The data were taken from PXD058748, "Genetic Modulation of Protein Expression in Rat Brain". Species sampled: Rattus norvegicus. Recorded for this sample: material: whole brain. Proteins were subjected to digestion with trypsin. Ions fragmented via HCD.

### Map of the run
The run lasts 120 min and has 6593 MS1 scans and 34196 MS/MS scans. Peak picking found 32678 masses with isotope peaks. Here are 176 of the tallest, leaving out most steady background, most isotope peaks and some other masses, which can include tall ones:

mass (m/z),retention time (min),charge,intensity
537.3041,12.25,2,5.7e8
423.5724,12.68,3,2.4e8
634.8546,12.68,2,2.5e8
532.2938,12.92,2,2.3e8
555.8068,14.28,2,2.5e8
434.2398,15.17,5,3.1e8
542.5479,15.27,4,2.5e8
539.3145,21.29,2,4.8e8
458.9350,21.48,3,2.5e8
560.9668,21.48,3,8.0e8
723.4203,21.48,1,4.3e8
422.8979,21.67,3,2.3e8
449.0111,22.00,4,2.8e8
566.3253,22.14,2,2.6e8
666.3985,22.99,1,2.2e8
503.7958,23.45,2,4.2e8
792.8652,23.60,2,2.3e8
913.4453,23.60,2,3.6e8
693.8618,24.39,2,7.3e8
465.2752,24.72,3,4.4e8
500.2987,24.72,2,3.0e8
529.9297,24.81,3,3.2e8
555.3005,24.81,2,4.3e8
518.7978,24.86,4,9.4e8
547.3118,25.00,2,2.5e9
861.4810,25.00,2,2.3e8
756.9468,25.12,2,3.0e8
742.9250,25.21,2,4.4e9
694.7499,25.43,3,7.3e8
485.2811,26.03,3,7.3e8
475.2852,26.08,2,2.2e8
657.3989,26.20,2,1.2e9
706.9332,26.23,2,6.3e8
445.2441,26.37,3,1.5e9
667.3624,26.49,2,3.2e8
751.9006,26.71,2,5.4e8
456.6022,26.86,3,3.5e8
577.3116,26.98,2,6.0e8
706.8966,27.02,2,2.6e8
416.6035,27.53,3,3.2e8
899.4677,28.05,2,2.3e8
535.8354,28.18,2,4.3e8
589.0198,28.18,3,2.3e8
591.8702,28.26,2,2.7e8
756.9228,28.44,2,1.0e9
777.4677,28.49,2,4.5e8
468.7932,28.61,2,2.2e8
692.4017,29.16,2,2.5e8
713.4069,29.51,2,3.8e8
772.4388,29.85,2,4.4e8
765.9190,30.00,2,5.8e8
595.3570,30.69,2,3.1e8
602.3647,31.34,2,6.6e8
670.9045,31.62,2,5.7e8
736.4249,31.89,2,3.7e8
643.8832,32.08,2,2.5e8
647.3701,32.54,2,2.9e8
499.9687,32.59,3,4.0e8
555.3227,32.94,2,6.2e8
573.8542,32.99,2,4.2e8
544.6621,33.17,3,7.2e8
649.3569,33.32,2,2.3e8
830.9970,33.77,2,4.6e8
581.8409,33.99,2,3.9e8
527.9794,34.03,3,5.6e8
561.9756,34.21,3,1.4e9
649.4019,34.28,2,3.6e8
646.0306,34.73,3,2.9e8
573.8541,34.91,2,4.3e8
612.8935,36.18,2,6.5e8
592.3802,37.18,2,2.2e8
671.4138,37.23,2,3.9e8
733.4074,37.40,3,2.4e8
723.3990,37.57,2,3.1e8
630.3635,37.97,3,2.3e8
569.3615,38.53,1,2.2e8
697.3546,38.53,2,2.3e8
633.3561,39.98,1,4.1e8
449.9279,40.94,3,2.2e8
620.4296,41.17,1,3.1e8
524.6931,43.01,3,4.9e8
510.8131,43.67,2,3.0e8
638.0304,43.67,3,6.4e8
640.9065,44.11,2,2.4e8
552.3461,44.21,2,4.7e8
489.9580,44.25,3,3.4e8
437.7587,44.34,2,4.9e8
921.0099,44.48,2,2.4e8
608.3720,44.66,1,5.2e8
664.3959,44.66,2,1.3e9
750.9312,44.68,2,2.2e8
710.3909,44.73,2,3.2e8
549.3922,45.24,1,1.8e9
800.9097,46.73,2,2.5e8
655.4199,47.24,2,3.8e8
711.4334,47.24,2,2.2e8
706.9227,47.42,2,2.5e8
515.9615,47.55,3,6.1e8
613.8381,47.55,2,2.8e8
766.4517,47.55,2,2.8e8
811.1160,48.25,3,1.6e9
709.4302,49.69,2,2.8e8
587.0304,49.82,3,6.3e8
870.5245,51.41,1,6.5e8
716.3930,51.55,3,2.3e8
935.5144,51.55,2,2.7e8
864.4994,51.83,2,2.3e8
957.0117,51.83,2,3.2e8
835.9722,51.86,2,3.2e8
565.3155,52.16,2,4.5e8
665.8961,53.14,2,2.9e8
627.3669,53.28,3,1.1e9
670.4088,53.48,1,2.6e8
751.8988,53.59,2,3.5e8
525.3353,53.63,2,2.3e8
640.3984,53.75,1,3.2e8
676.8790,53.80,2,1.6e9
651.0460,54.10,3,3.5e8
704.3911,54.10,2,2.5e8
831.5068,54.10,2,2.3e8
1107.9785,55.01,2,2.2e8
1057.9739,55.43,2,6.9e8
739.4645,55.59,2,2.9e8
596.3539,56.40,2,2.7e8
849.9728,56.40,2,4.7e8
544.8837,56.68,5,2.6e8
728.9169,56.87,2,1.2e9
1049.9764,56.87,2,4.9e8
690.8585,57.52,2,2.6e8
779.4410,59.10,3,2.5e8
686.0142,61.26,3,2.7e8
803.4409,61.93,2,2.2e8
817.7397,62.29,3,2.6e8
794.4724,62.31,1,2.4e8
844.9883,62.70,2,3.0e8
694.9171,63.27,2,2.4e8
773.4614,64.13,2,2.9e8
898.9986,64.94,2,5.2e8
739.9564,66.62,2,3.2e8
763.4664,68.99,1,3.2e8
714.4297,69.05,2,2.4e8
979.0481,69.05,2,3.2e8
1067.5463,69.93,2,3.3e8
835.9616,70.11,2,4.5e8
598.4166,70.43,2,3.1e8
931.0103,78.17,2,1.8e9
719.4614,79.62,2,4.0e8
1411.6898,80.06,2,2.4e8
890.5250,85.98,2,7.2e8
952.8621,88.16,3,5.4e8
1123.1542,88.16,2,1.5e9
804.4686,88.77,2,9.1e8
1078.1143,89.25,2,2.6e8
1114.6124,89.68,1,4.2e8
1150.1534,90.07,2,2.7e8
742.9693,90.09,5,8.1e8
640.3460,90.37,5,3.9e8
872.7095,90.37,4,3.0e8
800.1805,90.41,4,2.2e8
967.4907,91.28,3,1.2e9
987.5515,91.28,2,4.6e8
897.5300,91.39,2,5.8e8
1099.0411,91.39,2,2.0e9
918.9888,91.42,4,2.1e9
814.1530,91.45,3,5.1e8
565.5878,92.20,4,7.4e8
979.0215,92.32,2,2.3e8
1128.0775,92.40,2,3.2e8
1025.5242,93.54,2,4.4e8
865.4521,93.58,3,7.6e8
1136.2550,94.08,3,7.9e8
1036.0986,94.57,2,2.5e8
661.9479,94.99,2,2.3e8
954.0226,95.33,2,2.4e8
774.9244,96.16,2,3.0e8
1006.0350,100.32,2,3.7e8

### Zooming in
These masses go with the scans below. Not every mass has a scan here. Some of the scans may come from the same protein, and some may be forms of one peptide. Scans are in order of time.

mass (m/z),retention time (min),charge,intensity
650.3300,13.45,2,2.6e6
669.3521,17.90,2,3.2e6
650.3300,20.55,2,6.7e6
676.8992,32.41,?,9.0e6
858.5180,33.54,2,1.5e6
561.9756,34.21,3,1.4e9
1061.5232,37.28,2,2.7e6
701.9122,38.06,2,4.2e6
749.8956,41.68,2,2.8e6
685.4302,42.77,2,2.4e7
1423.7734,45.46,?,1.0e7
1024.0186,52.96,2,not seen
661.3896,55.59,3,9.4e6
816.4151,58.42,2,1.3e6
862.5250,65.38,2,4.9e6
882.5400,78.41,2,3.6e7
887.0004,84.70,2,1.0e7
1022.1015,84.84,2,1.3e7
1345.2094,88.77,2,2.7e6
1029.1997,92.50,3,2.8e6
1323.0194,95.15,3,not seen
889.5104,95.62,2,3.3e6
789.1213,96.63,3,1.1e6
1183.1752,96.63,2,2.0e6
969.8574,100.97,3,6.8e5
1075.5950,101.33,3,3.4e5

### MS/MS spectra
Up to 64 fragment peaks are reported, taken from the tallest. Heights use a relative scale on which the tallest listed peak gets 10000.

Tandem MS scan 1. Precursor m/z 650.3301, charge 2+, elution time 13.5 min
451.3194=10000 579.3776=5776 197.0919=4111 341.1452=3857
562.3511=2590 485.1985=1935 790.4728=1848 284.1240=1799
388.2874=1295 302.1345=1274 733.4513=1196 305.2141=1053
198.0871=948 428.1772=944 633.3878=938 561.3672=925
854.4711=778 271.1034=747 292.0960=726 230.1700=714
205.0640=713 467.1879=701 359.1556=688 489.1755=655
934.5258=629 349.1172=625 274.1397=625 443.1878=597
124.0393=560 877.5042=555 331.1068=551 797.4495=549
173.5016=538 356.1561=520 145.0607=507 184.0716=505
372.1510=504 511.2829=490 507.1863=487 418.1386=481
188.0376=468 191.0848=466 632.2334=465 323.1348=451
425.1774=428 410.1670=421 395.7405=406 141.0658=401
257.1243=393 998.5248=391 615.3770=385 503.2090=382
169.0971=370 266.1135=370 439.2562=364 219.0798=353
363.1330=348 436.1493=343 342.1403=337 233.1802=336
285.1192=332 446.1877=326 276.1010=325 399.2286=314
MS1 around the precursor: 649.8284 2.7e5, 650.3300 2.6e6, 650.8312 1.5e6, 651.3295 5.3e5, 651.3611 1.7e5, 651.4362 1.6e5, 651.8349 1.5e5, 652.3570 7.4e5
Ranked matches:
- [+42.0106]-TASGSGM[+15.9949]AQK[+304.2071] | very high
Peaks accounted for: y1 (451.3194), y2 (579.3776), y4 (797.4495), y5 (854.4711), y7 (998.5248), b3 (302.1345), b4 (359.1556), b5 (446.1877), b6 (503.2090), y2-18 (561.3672), y2-17 (562.3511), y3-17 (633.3878), y4-64 (733.4513), y5-64 (790.4728), y6-64 (877.5042), y7-64 (934.5258), b2-18 (197.0919), b3-18 (284.1240), b4-18 (341.1452), b5-18 (428.1772), b6-18 (485.1985), b7-18 (632.2334), a3 (274.1397), internal-SG (145.0607), internal-M[+15.9949]A-28 (191.0848), internal-GM[+15.9949] (205.0640), internal-M[+15.9949]A (219.0798), internal-GM[+15.9949]A (276.1010), internal-SGM[+15.9949] (292.0960), internal-GSGM[+15.9949] (349.1172), internal-SGM[+15.9949]A (363.1330), cleaved tag (305.2141)

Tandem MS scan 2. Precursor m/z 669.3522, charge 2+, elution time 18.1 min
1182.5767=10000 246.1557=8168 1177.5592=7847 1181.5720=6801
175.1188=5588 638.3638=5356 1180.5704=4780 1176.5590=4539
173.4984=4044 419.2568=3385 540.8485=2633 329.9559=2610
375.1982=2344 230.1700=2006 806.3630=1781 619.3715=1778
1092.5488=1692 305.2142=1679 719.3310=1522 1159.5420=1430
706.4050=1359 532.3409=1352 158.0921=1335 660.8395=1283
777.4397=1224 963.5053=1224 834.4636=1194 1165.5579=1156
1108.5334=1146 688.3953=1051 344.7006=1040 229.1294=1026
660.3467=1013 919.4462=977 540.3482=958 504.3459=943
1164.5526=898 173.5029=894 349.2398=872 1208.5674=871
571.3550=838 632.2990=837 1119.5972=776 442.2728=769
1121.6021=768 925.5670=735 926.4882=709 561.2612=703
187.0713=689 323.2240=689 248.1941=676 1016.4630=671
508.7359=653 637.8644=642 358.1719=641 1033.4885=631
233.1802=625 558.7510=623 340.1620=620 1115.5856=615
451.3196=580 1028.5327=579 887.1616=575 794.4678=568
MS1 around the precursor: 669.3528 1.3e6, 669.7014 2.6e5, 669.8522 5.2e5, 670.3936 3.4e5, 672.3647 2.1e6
Ranked matches:
- [+304.2071]-NLSSAGEEAR | very high
Peaks accounted for: y1 (175.1188), y2 (246.1557), y3 (375.1982), y5 (561.2612), y6 (632.2990), y7 (719.3310), y8 (806.3630), y9 (919.4462), b1 (419.2568), b2 (532.3409), b3 (619.3715), b4 (706.4050), b5 (777.4397), b6 (834.4636), b7 (963.5053), b8 (1092.5488), y1-17 (158.0921), y2-17 (229.1294), y3-17 (358.1719), b4-18 (688.3953), a2 (504.3459), precursor-18^2 (660.3467), precursor-17^2 (660.8395), cleaved tag (305.2142)

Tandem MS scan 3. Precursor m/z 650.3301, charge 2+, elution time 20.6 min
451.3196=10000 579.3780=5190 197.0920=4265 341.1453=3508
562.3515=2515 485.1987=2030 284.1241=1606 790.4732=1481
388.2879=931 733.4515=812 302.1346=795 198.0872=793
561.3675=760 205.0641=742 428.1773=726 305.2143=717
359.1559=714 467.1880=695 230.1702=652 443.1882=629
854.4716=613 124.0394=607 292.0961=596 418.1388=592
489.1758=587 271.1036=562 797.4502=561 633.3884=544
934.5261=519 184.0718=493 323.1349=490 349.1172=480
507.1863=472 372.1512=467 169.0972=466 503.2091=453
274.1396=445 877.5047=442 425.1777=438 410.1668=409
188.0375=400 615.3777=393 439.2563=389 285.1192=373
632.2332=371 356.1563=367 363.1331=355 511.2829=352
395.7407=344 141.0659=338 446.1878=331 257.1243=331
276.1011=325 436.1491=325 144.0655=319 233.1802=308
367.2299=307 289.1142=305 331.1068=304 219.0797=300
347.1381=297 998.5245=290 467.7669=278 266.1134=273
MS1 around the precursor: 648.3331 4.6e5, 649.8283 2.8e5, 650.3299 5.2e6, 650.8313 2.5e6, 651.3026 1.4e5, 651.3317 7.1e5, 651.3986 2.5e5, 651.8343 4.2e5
Same precursor as scan 1, but 7 min later. Recurring here: that scan's b4, b5, b6, y1, y2, y4, y5 and y7.
Ranked matches:
- [+42.0106]-TASGSGM[+15.9949]AQK[+304.2071] | very high
Peaks accounted for: y1 (451.3196), y2 (579.3780), y4 (797.4502), y5 (854.4716), y7 (998.5245), b1 (144.0655), b3 (302.1346), b4 (359.1559), b5 (446.1878), b6 (503.2091), y2-18 (561.3675), y2-17 (562.3515), y3-17 (633.3884), y4-64 (733.4515), y5-64 (790.4732), y6-64 (877.5047), y7-64 (934.5261), b2-18 (197.0920), b3-18 (284.1241), b4-18 (341.1453), b5-18 (428.1773), b6-18 (485.1987), b7-18 (632.2332), a3 (274.1396), internal-GM[+15.9949] (205.0641), internal-M[+15.9949]A (219.0797), internal-GM[+15.9949]A (276.1011), internal-SGSG (289.1142), internal-SGM[+15.9949] (292.0961), internal-M[+15.9949]AQ (347.1381), internal-GSGM[+15.9949] (349.1172), internal-SGM[+15.9949]A (363.1331), cleaved tag (305.2143)

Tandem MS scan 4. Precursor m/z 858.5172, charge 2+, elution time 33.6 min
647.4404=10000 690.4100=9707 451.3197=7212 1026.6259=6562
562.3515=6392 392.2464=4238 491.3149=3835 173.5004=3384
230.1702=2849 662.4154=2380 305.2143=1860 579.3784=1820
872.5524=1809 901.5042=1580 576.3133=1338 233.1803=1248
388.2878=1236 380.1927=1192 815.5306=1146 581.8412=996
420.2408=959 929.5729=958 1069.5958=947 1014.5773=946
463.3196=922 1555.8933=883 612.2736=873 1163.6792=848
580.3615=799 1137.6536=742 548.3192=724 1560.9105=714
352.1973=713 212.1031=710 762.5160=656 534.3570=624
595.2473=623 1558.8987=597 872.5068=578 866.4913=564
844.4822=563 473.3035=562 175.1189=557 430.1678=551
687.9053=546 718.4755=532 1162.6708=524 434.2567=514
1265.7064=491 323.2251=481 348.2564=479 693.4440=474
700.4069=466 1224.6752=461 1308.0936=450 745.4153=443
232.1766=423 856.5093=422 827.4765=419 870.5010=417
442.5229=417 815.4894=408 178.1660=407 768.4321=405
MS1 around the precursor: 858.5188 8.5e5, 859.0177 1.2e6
Ranked matches:
- [+304.2071]-SVAQPGGPAPVK[+304.2071] | very high
Peaks accounted for: y1 (451.3197), y3 (647.4404), y4 (718.4755), y5 (815.5306), y6 (872.5524), y7 (929.5729), y8 (1026.6259), b1 (392.2464), b2 (491.3149), b3 (562.3515), b4 (690.4100), b6 (844.4822), b7 (901.5042), b9 (1069.5958), b11 (1265.7064), y9-17 (1137.6536), b2-18 (473.3035), a2 (463.3196), a3 (534.3570), a4 (662.4154), internal-PGG (212.1031), internal-PGGPA (380.1927), cleaved tag (305.2143)

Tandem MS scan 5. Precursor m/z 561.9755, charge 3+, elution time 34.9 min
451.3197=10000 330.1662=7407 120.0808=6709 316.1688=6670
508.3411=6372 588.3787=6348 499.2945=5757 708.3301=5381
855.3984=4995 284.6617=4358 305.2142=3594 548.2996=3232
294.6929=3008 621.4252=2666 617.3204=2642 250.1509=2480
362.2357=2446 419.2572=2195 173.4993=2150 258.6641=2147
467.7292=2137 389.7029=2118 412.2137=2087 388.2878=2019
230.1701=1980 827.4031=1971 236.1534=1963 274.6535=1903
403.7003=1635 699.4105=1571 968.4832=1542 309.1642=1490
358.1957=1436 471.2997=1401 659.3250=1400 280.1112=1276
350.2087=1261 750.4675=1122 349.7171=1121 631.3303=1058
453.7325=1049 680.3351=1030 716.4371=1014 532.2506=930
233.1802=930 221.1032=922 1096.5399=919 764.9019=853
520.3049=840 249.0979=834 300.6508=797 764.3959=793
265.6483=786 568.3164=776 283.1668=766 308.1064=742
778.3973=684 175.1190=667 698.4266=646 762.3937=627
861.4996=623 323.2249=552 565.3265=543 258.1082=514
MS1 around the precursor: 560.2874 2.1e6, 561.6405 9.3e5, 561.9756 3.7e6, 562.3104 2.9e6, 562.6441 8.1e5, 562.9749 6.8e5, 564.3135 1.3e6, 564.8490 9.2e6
Ranked matches:
- [+304.2071]-GHC[+57.0215]FQELGK[+304.2071] | very high
Peaks accounted for: y1 (451.3197), y2 (508.3411), y3 (621.4252), y4 (750.4675), b1 (362.2357), b2 (499.2945), b2^2 (250.1509), b3 (659.3250), b3^2 (330.1662), b4^2 (403.7003), b5^2 (467.7292), b6^2 (532.2506), y5-17 (861.4996), a2 (471.2997), a3 (631.3303), Imm-F (120.0808), cleaved tag (305.2142)

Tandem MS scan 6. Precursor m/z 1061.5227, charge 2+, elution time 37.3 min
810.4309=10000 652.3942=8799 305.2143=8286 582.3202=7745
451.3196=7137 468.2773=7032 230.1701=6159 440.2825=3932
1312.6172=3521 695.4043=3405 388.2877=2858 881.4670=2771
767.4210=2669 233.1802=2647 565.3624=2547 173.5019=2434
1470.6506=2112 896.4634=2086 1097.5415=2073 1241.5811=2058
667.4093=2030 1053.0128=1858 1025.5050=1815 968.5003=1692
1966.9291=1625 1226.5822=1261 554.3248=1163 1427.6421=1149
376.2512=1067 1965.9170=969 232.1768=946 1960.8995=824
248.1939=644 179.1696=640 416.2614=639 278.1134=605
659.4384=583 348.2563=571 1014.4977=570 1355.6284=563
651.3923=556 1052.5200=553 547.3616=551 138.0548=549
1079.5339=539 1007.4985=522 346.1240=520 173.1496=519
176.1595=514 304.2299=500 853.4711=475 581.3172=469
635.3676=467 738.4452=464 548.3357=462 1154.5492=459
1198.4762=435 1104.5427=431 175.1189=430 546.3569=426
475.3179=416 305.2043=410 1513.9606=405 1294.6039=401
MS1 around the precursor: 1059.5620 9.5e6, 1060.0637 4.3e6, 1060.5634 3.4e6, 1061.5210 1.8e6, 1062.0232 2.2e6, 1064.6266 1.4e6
Ranked matches:
- [+304.2071]-YNLDASEEEDSNK[+304.2071] | very high
Peaks accounted for: y1 (451.3196), y2 (565.3624), y3 (652.3942), y4 (767.4210), y5 (896.4634), y6 (1025.5050), y7 (1154.5492), y8 (1241.5811), y9 (1312.6172), y10 (1427.6421), b1 (468.2773), b2 (582.3202), b3 (695.4043), b4 (810.4309), b5 (881.4670), b6 (968.5003), b7 (1097.5415), b8 (1226.5822), b9 (1355.6284), b10 (1470.6506), y2-17 (548.3357), y3-17 (635.3676), y6-18 (1007.4985), y9-18 (1294.6039), b7-18 (1079.5339), a1 (440.2825), a2 (554.3248), a3 (667.4093), a5 (853.4711), precursor-18^2 (1052.5200), precursor-17^2 (1053.0128), internal-SEE (346.1240), cleaved tag (305.2143)

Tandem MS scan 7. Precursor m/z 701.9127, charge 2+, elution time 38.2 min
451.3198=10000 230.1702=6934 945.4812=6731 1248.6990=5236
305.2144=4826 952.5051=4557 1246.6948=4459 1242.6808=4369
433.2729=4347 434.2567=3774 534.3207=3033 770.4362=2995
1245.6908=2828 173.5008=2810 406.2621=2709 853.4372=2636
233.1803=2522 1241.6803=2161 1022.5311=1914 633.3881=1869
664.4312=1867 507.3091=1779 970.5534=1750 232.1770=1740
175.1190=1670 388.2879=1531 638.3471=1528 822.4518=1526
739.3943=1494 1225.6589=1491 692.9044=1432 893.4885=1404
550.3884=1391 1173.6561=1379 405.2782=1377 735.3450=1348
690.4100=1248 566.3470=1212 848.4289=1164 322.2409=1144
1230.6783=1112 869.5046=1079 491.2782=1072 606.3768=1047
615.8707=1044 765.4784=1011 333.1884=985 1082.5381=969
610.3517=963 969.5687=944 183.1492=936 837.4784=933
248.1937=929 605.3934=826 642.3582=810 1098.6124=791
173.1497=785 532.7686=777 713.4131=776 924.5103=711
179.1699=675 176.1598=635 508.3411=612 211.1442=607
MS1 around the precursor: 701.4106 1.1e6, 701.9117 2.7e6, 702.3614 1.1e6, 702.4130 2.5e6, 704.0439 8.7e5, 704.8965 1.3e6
Ranked matches:
- [+304.2071]-QTVGFDK[+304.2071] | very high
Peaks accounted for: y1 (451.3198), y2 (566.3470), y3 (713.4131), y4 (770.4362), y5 (869.5046), y6 (970.5534), b1 (433.2729), b2 (534.3207), b3 (633.3881), b4 (690.4100), b5 (837.4784), b6 (952.5051), a1 (405.2782), a3 (605.3934), a6 (924.5103), precursor-18^2 (692.9044), cleaved tag (305.2144)

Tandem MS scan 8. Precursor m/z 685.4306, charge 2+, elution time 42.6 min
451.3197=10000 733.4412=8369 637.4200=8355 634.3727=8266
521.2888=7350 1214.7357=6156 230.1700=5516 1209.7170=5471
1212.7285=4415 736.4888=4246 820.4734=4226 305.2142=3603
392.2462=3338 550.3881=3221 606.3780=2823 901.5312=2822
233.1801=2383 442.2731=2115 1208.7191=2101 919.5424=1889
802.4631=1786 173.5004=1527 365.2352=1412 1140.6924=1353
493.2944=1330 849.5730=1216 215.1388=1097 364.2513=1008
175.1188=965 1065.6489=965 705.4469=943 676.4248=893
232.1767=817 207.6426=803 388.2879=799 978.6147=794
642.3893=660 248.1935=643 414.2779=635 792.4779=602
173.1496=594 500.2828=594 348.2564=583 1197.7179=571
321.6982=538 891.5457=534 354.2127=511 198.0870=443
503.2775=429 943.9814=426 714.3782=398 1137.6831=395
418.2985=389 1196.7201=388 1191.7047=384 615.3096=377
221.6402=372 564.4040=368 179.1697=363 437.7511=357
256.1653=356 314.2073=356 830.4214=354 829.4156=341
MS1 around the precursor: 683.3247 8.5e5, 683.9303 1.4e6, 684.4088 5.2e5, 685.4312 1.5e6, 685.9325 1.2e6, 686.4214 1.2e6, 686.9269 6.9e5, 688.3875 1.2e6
Ranked matches:
- [+304.2071]-SEIVSVK[+304.2071] | very high
Peaks accounted for: y1 (451.3197), y2 (550.3881), y3 (637.4200), y4 (736.4888), y5 (849.5730), y6 (978.6147), b1 (392.2462), b2 (521.2888), b3 (634.3727), b4 (733.4412), b5 (820.4734), b6 (919.5424), b2-18 (503.2775), b5-18 (802.4631), b6-18 (901.5312), a1 (364.2513), a2 (493.2944), a3 (606.3780), a4 (705.4469), a5 (792.4779), a6 (891.5457), precursor-18^2 (676.4248), cleaved tag (305.2142)

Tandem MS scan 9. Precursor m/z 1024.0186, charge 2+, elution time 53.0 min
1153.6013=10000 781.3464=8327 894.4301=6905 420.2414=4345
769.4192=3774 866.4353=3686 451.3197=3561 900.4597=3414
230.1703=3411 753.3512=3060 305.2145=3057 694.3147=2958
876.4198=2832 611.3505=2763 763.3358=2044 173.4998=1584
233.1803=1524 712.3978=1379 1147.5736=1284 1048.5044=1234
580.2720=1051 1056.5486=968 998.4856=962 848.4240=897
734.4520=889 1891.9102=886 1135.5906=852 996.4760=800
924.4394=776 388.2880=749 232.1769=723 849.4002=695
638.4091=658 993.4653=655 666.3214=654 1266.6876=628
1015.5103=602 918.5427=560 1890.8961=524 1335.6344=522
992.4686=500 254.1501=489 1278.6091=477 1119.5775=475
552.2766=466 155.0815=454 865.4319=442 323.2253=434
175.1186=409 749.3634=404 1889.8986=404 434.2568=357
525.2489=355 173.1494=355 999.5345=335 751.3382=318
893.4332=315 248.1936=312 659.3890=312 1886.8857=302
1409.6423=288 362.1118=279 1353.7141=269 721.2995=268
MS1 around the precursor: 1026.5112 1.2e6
Ranked matches:
- [+304.2071]-DC[+57.0215]NSLPGVMGTC[+57.0215]K[+304.2071] | very high
Peaks accounted for: y1 (451.3197), y2 (611.3505), y3 (712.3978), y4 (769.4192), y5 (900.4597), y6 (999.5345), y7 (1056.5486), y8 (1153.6013), y9 (1266.6876), y10 (1353.7141), b1 (420.2414), b2 (580.2720), b3 (694.3147), b4 (781.3464), b5 (894.4301), b7 (1048.5044), b8 (1147.5736), b9 (1278.6091), b10 (1335.6344), y8-18 (1135.5906), b4-18 (763.3358), b5-18 (876.4198), a2 (552.2766), a3 (666.3214), a4 (753.3512), a5 (866.4353), a8 (1119.5775), precursor-17^2 (1015.5103), internal-PG (155.0815), internal-PGV (254.1501), internal-C[+57.0215]NS (362.1118), cleaved tag (305.2145)

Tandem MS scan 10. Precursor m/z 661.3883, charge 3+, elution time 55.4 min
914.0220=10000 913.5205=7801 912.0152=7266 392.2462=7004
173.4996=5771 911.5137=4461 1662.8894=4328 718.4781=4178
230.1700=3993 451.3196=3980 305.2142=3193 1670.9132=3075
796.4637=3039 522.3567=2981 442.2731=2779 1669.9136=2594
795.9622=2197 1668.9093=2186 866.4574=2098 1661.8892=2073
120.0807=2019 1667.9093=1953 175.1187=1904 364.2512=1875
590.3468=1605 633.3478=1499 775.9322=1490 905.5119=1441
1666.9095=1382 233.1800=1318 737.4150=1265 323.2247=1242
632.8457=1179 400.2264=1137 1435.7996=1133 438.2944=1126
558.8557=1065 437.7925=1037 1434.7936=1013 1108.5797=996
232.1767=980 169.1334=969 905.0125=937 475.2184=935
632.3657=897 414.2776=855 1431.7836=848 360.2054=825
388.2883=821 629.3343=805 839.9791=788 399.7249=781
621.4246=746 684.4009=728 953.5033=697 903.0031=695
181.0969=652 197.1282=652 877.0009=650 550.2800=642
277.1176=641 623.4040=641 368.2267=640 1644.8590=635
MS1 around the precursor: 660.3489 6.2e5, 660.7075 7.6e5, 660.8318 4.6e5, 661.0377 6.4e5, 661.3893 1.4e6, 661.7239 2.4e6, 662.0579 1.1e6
Ranked matches:
- [+304.2071]-SPTFELERPVAK[+304.2071] | very high
Peaks accounted for: y1 (451.3196), y2 (522.3567), y3 (621.4246), y4 (718.4781), y5^2 (437.7925), y7^2 (558.8557), y11^2 (795.9622), b1 (392.2462), b3 (590.3468), b4 (737.4150), b5 (866.4574), b7 (1108.5797), b8^2 (632.8457), a1 (364.2512), internal-PTFE (475.2184), Imm-F (120.0807), cleaved tag (305.2142), y5^2 isotope (438.2944), b8^2 isotope (633.3478), y11^2 isotope (796.4637)

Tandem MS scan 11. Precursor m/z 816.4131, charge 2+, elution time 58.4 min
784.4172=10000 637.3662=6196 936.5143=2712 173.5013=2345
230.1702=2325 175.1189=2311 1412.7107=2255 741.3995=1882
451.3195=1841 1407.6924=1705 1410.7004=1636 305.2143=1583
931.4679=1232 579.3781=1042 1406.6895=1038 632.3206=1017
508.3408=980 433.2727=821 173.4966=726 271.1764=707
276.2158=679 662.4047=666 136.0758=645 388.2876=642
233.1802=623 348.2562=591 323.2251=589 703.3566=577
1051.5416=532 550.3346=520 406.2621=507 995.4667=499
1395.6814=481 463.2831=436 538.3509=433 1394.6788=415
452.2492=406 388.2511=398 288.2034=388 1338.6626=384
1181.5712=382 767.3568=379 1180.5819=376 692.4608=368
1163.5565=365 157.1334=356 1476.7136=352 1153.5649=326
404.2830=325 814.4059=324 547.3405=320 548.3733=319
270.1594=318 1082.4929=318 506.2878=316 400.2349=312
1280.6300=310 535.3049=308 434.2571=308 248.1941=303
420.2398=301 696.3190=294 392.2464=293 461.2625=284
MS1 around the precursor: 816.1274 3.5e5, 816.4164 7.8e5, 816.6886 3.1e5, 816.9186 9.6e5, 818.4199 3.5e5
Ranked matches:
- [+304.2071]-M[+15.9949]EDALDSYVIR | very high
Peaks accounted for: y1 (175.1189), y2 (288.2034), y4 (550.3346), y5 (637.3662), y8 (936.5143), y9 (1051.5416), y10 (1180.5819), b1 (452.2492), b3 (696.3190), b4 (767.3568), b6 (995.4667), b7 (1082.4929), y2-17 (271.1764), y10-17 (1163.5565), b3-64 (632.3206), b4-64 (703.3566), b6-64 (931.4679), b8-64 (1181.5712), b9-64 (1280.6300), precursor-64^2 (784.4172), Imm-Y (136.0758), cleaved tag (305.2143)

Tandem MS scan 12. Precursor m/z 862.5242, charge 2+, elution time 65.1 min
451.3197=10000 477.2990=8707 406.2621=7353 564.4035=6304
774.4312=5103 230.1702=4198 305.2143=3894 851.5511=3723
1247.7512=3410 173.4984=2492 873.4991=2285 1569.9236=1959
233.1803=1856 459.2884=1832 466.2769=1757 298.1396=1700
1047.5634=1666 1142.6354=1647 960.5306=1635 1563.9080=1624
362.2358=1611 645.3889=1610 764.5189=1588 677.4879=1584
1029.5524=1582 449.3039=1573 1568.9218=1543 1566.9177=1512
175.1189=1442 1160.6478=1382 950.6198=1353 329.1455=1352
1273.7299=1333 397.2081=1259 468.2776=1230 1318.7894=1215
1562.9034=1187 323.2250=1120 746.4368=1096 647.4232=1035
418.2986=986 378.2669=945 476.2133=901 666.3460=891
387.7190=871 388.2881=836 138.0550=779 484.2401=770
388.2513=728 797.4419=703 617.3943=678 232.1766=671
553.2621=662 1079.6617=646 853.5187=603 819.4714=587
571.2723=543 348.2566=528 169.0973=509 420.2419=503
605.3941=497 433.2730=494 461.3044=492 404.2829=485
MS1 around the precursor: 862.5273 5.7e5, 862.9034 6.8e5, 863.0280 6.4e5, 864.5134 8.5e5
Ranked matches:
- [+304.2071]-TAPAEVSSIIK[+304.2071] | very high
Peaks accounted for: y1 (451.3197), y2 (564.4035), y3 (677.4879), y4 (764.5189), y5 (851.5511), y6 (950.6198), y7 (1079.6617), y9 (1247.7512), y10 (1318.7894), b1 (406.2621), b2 (477.2990), b4 (645.3889), b5 (774.4312), b6 (873.4991), b7 (960.5306), b8 (1047.5634), b9 (1160.6478), b10 (1273.7299), b2-18 (459.2884), b8-18 (1029.5524), b9-18 (1142.6354), a1 (378.2669), a2 (449.3039), a4 (617.3943), a5 (746.4368), precursor-18^2 (853.5187), internal-AP (169.0973), internal-PAE (298.1396), internal-PAEV (397.2081), internal-PAEVS (484.2401), internal-PAEVSS (571.2723), cleaved tag (305.2143)

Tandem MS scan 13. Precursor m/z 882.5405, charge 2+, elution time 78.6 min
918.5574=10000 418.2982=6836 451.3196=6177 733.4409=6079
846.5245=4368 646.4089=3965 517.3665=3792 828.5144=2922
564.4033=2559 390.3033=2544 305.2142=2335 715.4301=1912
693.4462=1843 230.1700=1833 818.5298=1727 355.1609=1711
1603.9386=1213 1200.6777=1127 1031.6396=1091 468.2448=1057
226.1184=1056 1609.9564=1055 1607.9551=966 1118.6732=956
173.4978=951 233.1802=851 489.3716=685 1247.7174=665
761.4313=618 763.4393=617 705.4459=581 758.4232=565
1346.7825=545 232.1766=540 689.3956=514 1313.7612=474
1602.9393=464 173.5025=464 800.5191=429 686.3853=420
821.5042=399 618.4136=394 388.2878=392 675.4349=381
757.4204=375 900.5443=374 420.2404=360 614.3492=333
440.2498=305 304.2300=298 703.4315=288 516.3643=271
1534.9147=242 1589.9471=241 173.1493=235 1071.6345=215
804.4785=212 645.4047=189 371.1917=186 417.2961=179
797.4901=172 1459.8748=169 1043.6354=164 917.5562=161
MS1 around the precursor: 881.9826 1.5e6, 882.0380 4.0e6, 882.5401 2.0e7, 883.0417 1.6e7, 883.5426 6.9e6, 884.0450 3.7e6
Ranked matches:
- [+304.2071]-LVESLPQEIK[+304.2071] | very high
Peaks accounted for: y1 (451.3196), y2 (564.4033), y3 (693.4462), y4 (821.5042), y5 (918.5574), y6 (1031.6396), y7 (1118.6732), y8 (1247.7174), y9 (1346.7825), b1 (418.2982), b2 (517.3665), b3 (646.4089), b4 (733.4409), b5 (846.5245), b7 (1071.6345), b8 (1200.6777), b9 (1313.7612), y3-18 (675.4349), y4-17 (804.4785), y5-18 (900.5443), b4-18 (715.4301), b5-18 (828.5144), a1 (390.3033), a2 (489.3716), a3 (618.4136), a4 (705.4459), a5 (818.5298), a7 (1043.6354), internal-PQ (226.1184), internal-PQE (355.1609), internal-QEI (371.1917), internal-LPQE (468.2448), cleaved tag (305.2142)

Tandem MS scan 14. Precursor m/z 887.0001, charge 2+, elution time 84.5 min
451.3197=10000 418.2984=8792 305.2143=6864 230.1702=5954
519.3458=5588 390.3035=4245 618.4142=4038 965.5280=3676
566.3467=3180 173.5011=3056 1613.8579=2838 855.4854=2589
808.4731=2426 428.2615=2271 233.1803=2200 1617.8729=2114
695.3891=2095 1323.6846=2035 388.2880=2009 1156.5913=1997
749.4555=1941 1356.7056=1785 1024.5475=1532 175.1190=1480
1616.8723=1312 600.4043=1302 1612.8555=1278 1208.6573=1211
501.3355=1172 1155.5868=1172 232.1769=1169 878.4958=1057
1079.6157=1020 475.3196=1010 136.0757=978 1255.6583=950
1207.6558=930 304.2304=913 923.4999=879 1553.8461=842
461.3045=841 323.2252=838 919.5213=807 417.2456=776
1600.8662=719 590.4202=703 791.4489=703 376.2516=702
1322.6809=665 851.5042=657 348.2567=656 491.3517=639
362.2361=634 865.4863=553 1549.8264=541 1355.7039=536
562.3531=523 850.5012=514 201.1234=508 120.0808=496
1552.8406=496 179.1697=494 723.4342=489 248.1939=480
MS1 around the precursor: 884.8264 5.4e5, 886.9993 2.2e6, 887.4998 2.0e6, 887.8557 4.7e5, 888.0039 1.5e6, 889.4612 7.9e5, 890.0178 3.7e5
Ranked matches:
- [+304.2071]-LTVMTDLEDK[+304.2071] | very high
Peaks accounted for: y1 (451.3197), y2 (566.3467), y3 (695.3891), y4 (808.4731), y5 (923.4999), y6 (1024.5475), y7 (1155.5868), y9 (1355.7039), b1 (418.2984), b2 (519.3458), b3 (618.4142), b4 (749.4555), b5 (850.5012), b6 (965.5280), b8 (1207.6558), b9 (1322.6809), y4-17 (791.4489), b2-18 (501.3355), b3-18 (600.4043), a1 (390.3035), a2 (491.3517), a3 (590.4202), precursor-17^2 (878.4958), internal-TV (201.1234), cleaved tag (305.2143), b8 isotope (1208.6573)

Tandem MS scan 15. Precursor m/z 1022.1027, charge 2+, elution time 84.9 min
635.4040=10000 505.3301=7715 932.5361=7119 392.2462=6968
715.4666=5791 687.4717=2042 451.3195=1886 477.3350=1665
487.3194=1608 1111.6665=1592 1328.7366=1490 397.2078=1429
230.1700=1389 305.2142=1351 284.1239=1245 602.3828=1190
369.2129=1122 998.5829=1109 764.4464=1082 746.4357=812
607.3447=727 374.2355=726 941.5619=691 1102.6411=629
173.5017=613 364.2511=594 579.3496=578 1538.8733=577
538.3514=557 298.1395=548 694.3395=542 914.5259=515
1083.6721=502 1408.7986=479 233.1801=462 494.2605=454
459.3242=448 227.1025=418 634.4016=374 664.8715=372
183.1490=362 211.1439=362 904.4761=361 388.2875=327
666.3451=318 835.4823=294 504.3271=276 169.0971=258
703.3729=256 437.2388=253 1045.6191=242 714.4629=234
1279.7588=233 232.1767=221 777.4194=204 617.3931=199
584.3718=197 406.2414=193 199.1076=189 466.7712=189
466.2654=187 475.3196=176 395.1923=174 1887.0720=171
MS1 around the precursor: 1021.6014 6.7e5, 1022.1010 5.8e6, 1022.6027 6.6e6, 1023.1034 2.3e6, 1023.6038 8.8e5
Ranked matches:
- [+304.2071]-SLPLPEGLPAEPSK[+304.2071] | very high
Peaks accounted for: y1 (451.3195), y2 (538.3514), y3 (635.4040), y4 (764.4464), y5 (835.4823), y6 (932.5361), y7 (1045.6191), y8 (1102.6411), y10 (1328.7366), y10^2 (664.8715), y12 (1538.8733), b1 (392.2462), b2 (505.3301), b3 (602.3828), b4 (715.4666), b6 (941.5619), b7 (998.5829), b8 (1111.6665), b10 (1279.7588), b11 (1408.7986), y3-18 (617.3931), y4-18 (746.4357), y6-18 (914.5259), y9-18^2 (607.3447), b2-18 (487.3194), b3-18 (584.3718), a1 (364.2511), a2 (477.3350), a4 (687.4717), a8 (1083.6721), internal-PA (169.0971), internal-LP-28 (183.1490), internal-PE-28 (199.1076), internal-LP (211.1439), internal-PE (227.1025), internal-PEG (284.1239), internal-PAE (298.1395), internal-PAEP (395.1923), internal-LPEG (397.2078), internal-PLPE (437.2388), internal-PLPEG (494.2605), cleaved tag (305.2142)

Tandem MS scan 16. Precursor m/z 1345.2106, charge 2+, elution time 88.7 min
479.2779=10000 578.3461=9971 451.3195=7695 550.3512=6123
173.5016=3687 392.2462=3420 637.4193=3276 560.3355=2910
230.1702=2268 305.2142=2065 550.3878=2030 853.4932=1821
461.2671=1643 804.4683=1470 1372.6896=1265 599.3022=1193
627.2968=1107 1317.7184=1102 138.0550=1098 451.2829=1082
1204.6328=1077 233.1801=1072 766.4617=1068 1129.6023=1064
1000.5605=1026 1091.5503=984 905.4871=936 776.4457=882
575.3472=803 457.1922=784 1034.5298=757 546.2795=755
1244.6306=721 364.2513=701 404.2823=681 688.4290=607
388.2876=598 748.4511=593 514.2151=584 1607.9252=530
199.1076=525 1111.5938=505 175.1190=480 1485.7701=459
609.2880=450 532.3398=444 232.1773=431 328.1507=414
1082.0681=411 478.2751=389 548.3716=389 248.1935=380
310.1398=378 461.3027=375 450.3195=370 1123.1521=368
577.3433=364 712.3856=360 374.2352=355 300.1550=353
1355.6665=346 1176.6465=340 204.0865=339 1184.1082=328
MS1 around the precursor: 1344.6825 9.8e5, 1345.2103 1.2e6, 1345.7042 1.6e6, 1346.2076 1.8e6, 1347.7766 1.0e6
Ranked matches:
- [+304.2071]-SSVPTEEGLIQDEFSESVK[+304.2071] | very high
Peaks accounted for: y1 (451.3195), y2 (550.3878), y3 (637.4193), y4 (766.4617), y5 (853.4932), y6 (1000.5605), y7 (1129.6023), y8 (1244.6306), y9 (1372.6896), y10 (1485.7701), b1 (392.2462), b2 (479.2779), b3 (578.3461), b5 (776.4457), b6 (905.4871), b7 (1034.5298), b8 (1091.5503), b9 (1204.6328), b10 (1317.7184), y4-18 (748.4511), y7-18 (1111.5938), y9-17 (1355.6665), b2-18 (461.2671), b3-18 (560.3355), a1 (364.2513), a2 (451.2829), a3 (550.3512), a9 (1176.6465), internal-PT (199.1076), internal-EGL (300.1550), internal-PTE-18 (310.1398), internal-PTE (328.1507), internal-PTEE (457.1922), internal-PTEEG (514.2151), internal-PTEEGL (627.2968), cleaved tag (305.2142)

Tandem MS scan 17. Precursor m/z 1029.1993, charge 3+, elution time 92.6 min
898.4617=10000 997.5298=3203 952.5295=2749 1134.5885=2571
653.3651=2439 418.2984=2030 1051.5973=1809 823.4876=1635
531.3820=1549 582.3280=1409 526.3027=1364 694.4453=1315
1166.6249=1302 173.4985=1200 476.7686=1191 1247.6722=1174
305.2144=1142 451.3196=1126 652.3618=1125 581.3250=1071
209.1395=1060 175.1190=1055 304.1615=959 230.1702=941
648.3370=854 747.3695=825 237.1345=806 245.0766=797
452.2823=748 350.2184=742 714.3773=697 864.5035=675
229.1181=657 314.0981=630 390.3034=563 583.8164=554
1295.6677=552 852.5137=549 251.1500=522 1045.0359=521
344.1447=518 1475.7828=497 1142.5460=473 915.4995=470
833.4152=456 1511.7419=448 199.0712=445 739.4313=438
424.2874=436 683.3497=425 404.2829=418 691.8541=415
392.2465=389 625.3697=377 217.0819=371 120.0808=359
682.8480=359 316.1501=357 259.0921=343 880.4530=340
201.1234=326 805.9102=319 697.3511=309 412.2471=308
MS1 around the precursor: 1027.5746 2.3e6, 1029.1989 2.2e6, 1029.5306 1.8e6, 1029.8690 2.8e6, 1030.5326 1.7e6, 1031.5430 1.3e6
Ranked matches:
- [+304.2071]-ILYEEVDESEVEVIHVPSPALEER | very high
Peaks accounted for: y1 (175.1190), y2 (304.1615), y6 (714.3773), y8 (898.4617), y9 (997.5298), y10 (1134.5885), y11 (1247.6722), y13 (1475.7828), b1 (418.2984), b2 (531.3820), b3 (694.4453), b4 (823.4876), b5 (952.5295), b6 (1051.5973), b7 (1166.6249), b8 (1295.6677), b10 (1511.7419), b15^2 (1045.0359), y6-17 (697.3511), y8-18 (880.4530), a1 (390.3034), internal-ES-18 (199.0712), internal-EV-28 (201.1234), internal-HV-28 (209.1395), internal-ES (217.0819), internal-EV (229.1181), internal-HV (237.1345), internal-DE (245.0766), internal-IH (251.1500), internal-EE (259.0921), internal-SEV (316.1501), internal-EVD (344.1447), internal-VIH (350.2184), cleaved tag (305.2144)

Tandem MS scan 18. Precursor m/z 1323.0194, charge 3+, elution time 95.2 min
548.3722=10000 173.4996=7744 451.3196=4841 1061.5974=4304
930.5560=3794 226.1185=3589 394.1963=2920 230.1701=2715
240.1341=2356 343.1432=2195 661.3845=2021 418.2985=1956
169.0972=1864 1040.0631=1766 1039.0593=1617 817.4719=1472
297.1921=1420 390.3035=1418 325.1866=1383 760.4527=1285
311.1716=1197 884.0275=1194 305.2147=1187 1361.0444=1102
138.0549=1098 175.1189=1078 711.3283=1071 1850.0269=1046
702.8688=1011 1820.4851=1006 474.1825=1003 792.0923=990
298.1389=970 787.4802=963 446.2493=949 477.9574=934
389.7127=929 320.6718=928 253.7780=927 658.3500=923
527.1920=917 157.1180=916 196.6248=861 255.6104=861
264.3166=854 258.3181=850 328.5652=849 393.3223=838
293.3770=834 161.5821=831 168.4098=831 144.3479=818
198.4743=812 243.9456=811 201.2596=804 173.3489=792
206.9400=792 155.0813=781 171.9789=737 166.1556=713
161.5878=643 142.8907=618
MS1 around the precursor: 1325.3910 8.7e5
Ranked matches:
- [+304.2071]-IQDVGLMPMGGMVPGAVPAAAPAPEAAEEEDLPK[+304.2071] | low
Peaks accounted for: y1 (451.3196), y2 (548.3722), b1 (418.2985), b3 (661.3845), b4 (760.4527), b5 (817.4719), b6 (930.5560), b7 (1061.5974), a1 (390.3035), internal-PGA (226.1185), internal-PAA (240.1341), internal-APE (298.1389), internal-PAAA (311.1716), internal-VPGA (325.1866), internal-PMGG (343.1432), internal-PMGGM (474.1825), cleaved tag (305.2147)

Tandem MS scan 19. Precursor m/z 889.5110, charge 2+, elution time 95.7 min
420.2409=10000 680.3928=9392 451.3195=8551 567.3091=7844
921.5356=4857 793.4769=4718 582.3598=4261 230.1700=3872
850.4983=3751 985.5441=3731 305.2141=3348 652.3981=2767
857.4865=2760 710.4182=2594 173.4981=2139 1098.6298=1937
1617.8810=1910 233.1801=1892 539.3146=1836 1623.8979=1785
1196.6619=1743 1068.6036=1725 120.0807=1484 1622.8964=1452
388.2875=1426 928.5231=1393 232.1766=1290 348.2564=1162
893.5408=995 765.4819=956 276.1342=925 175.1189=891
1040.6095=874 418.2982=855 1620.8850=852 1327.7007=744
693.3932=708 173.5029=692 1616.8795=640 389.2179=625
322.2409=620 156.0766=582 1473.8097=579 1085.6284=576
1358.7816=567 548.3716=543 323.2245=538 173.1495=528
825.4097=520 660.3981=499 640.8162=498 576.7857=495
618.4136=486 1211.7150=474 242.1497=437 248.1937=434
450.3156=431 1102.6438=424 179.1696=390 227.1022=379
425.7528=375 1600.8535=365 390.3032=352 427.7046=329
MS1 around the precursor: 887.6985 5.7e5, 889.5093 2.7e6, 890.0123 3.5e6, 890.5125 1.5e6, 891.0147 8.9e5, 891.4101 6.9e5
Ranked matches:
- [+304.2071]-DFLLGAFQMK[+304.2071] | very high
Peaks accounted for: y1 (451.3195), y2 (582.3598), y3 (710.4182), y4 (857.4865), y5 (928.5231), y6 (985.5441), y7 (1098.6298), y8 (1211.7150), y9 (1358.7816), b1 (420.2409), b2 (567.3091), b3 (680.3928), b4 (793.4769), b5 (850.4983), b6 (921.5356), b7 (1068.6036), b8 (1196.6619), b9 (1327.7007), y3-17 (693.3932), a2 (539.3146), a3 (652.3981), a4 (765.4819), a6 (893.5408), a7 (1040.6095), internal-LGA (242.1497), internal-FQ (276.1342), internal-LGAF (389.2179), Imm-F (120.0807), cleaved tag (305.2141)

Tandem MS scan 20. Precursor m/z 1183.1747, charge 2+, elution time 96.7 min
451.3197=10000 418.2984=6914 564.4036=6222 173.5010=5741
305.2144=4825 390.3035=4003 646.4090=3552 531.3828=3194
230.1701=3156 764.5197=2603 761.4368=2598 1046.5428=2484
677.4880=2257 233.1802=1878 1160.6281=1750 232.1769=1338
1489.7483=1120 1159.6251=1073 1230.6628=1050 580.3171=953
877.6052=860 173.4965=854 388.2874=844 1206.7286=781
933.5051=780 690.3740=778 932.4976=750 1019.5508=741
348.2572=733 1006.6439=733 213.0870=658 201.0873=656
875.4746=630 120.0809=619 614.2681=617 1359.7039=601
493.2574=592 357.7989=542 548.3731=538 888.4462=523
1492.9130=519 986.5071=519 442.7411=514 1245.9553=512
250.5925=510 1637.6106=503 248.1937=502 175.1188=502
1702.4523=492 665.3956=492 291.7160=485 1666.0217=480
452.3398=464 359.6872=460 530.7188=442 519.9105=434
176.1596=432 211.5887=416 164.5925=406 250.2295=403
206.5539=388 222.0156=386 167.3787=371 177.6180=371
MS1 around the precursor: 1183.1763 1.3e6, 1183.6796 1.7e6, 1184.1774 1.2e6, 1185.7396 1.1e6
Ranked matches:
- [+304.2071]-LLDDNGNIAEELSILK[+304.2071] | very high
Peaks accounted for: y1 (451.3197), y2 (564.4036), y3 (677.4880), y4 (764.5197), y5 (877.6052), y6 (1006.6439), y8 (1206.7286), b1 (418.2984), b2 (531.3828), b3 (646.4090), b4 (761.4368), b5 (875.4746), b6 (932.4976), b7 (1046.5428), b8 (1159.6251), b9 (1230.6628), b10 (1359.7039), a1 (390.3035), internal-AE (201.0873), cleaved tag (305.2144), b6 isotope (933.5051)

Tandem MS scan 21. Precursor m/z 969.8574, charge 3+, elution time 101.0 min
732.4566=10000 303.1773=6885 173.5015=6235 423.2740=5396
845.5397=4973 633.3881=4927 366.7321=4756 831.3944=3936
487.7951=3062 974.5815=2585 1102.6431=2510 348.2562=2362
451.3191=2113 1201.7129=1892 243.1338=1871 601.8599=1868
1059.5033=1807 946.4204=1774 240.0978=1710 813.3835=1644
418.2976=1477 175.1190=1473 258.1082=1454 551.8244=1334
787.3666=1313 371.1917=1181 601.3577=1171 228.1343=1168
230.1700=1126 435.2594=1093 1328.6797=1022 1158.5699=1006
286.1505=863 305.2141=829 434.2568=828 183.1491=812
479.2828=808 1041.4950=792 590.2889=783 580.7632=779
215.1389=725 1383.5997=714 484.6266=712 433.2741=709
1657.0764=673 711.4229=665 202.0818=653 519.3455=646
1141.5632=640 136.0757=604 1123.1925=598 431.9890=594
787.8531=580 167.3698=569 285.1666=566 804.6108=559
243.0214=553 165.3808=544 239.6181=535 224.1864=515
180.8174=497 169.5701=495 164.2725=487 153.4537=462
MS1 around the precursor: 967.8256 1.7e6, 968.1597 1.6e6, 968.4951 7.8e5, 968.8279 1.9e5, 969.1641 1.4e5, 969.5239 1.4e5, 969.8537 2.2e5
Ranked matches:
- [+304.2071]-LTNVLEQVLNSGLVIDGTM[+15.9949]ATDQR | high
Peaks accounted for: y1 (175.1190), y2 (303.1773), y5 (590.2889), b1 (418.2976), b2 (519.3455), b3 (633.3881), b4 (732.4566), b5 (845.5397), b6 (974.5815), b7 (1102.6431), b8 (1201.7129), y2-18 (285.1666), y2-17 (286.1505), y8-64 (831.3944), y9-64 (946.4204), y10-64 (1059.5033), y11-64 (1158.5699), y13-64 (1328.6797), internal-LEQ (371.1917), cleaved tag (305.2141)

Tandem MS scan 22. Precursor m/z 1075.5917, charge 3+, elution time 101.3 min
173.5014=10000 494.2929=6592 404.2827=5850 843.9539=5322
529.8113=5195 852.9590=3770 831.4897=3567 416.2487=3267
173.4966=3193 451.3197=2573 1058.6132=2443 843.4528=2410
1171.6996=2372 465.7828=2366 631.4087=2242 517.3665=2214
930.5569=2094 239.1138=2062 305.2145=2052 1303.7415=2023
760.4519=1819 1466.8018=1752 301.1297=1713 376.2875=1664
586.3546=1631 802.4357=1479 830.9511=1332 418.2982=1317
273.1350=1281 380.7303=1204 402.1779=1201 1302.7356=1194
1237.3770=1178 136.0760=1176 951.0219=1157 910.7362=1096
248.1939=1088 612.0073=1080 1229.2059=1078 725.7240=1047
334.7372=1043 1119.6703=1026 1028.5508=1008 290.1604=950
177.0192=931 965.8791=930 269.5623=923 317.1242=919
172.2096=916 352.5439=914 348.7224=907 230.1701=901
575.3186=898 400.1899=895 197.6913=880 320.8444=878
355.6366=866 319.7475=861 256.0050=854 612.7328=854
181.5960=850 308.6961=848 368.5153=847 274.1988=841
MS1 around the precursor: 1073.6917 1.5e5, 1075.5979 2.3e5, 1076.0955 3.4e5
Ranked matches:
- [+304.2071]-VLNEAVGALMYHTITLTREDLEK[+304.2071] | high
Peaks accounted for: y1 (451.3197), b1 (404.2827), b2 (517.3665), b3 (631.4087), b4 (760.4519), b5 (831.4897), b6 (930.5569), b8 (1058.6132), b9 (1171.6996), b10 (1302.7356), b13-18^2 (843.4528), a1 (376.2875), internal-YHT (402.1779), Imm-Y (136.0760), cleaved tag (305.2145)

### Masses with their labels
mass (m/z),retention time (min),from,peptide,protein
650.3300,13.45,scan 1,[+42.0106]-TASGSGM[+15.9949]AQK[+304.2071],Cops5
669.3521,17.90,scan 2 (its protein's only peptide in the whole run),[+304.2071]-NLSSAGEEAR,Pkp4 (rests on one peptide)
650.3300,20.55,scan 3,[+42.0106]-TASGSGM[+15.9949]AQK[+304.2071],Cops5
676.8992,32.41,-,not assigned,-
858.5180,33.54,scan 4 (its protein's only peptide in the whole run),[+304.2071]-SVAQPGGPAPVK[+304.2071],Repin1 (rests on one peptide)
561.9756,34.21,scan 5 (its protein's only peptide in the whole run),[+304.2071]-GHC[+57.0215]FQELGK[+304.2071],Cyp4x1 (rests on one peptide)
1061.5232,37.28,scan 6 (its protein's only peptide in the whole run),[+304.2071]-YNLDASEEEDSNK[+304.2071],Zranb2 (rests on one peptide)
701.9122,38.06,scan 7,[+304.2071]-QTVGFDK[+304.2071],Cep76
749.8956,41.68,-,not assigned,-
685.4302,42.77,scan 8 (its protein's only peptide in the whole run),[+304.2071]-SEIVSVK[+304.2071],Tbc1d24 (rests on one peptide)
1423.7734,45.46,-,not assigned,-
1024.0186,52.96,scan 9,[+304.2071]-DC[+57.0215]NSLPGVMGTC[+57.0215]K[+304.2071],a variant or close relative of Epha5
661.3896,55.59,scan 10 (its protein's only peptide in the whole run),[+304.2071]-SPTFELERPVAK[+304.2071],Scrn3 (rests on one peptide)
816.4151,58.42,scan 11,[+304.2071]-M[+15.9949]EDALDSYVIR,Pcca
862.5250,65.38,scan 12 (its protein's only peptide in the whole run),[+304.2071]-TAPAEVSSIIK[+304.2071],Arfgap3 (rests on one peptide)
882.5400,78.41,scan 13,[+304.2071]-LVESLPQEIK[+304.2071],Mrpl12
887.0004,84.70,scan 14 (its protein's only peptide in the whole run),[+304.2071]-LTVMTDLEDK[+304.2071],Lman2 (rests on one peptide)
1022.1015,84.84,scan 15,[+304.2071]-SLPLPEGLPAEPSK[+304.2071],Prrt3
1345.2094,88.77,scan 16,[+304.2071]-SSVPTEEGLIQDEFSESVK[+304.2071],Lnpep
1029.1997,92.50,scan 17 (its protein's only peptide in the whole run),[+304.2071]-ILYEEVDESEVEVIHVPSPALEER,Dpp9 (rests on one peptide)
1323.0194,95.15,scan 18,[+304.2071]-IQDVGLMPMGGMVPGAVPAAAPAPEAAEEEDLPK[+304.2071] (uncertain),"Mrpl12, if the peptide is right"
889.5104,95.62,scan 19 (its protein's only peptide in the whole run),[+304.2071]-DFLLGAFQMK[+304.2071],Ephx2 (rests on one peptide)
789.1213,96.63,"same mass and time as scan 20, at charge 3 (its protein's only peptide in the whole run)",[+304.2071]-LLDDNGNIAEELSILK[+304.2071],Selenof (rests on one peptide)
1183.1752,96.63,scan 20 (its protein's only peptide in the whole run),[+304.2071]-LLDDNGNIAEELSILK[+304.2071],Selenof (rests on one peptide)
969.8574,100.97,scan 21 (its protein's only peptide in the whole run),[+304.2071]-LTNVLEQVLNSGLVIDGTM[+15.9949]ATDQR,D2hgdh (rests on one peptide)
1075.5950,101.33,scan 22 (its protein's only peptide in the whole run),[+304.2071]-VLNEAVGALMYHTITLTREDLEK[+304.2071],Ctbp1 (rests on one peptide)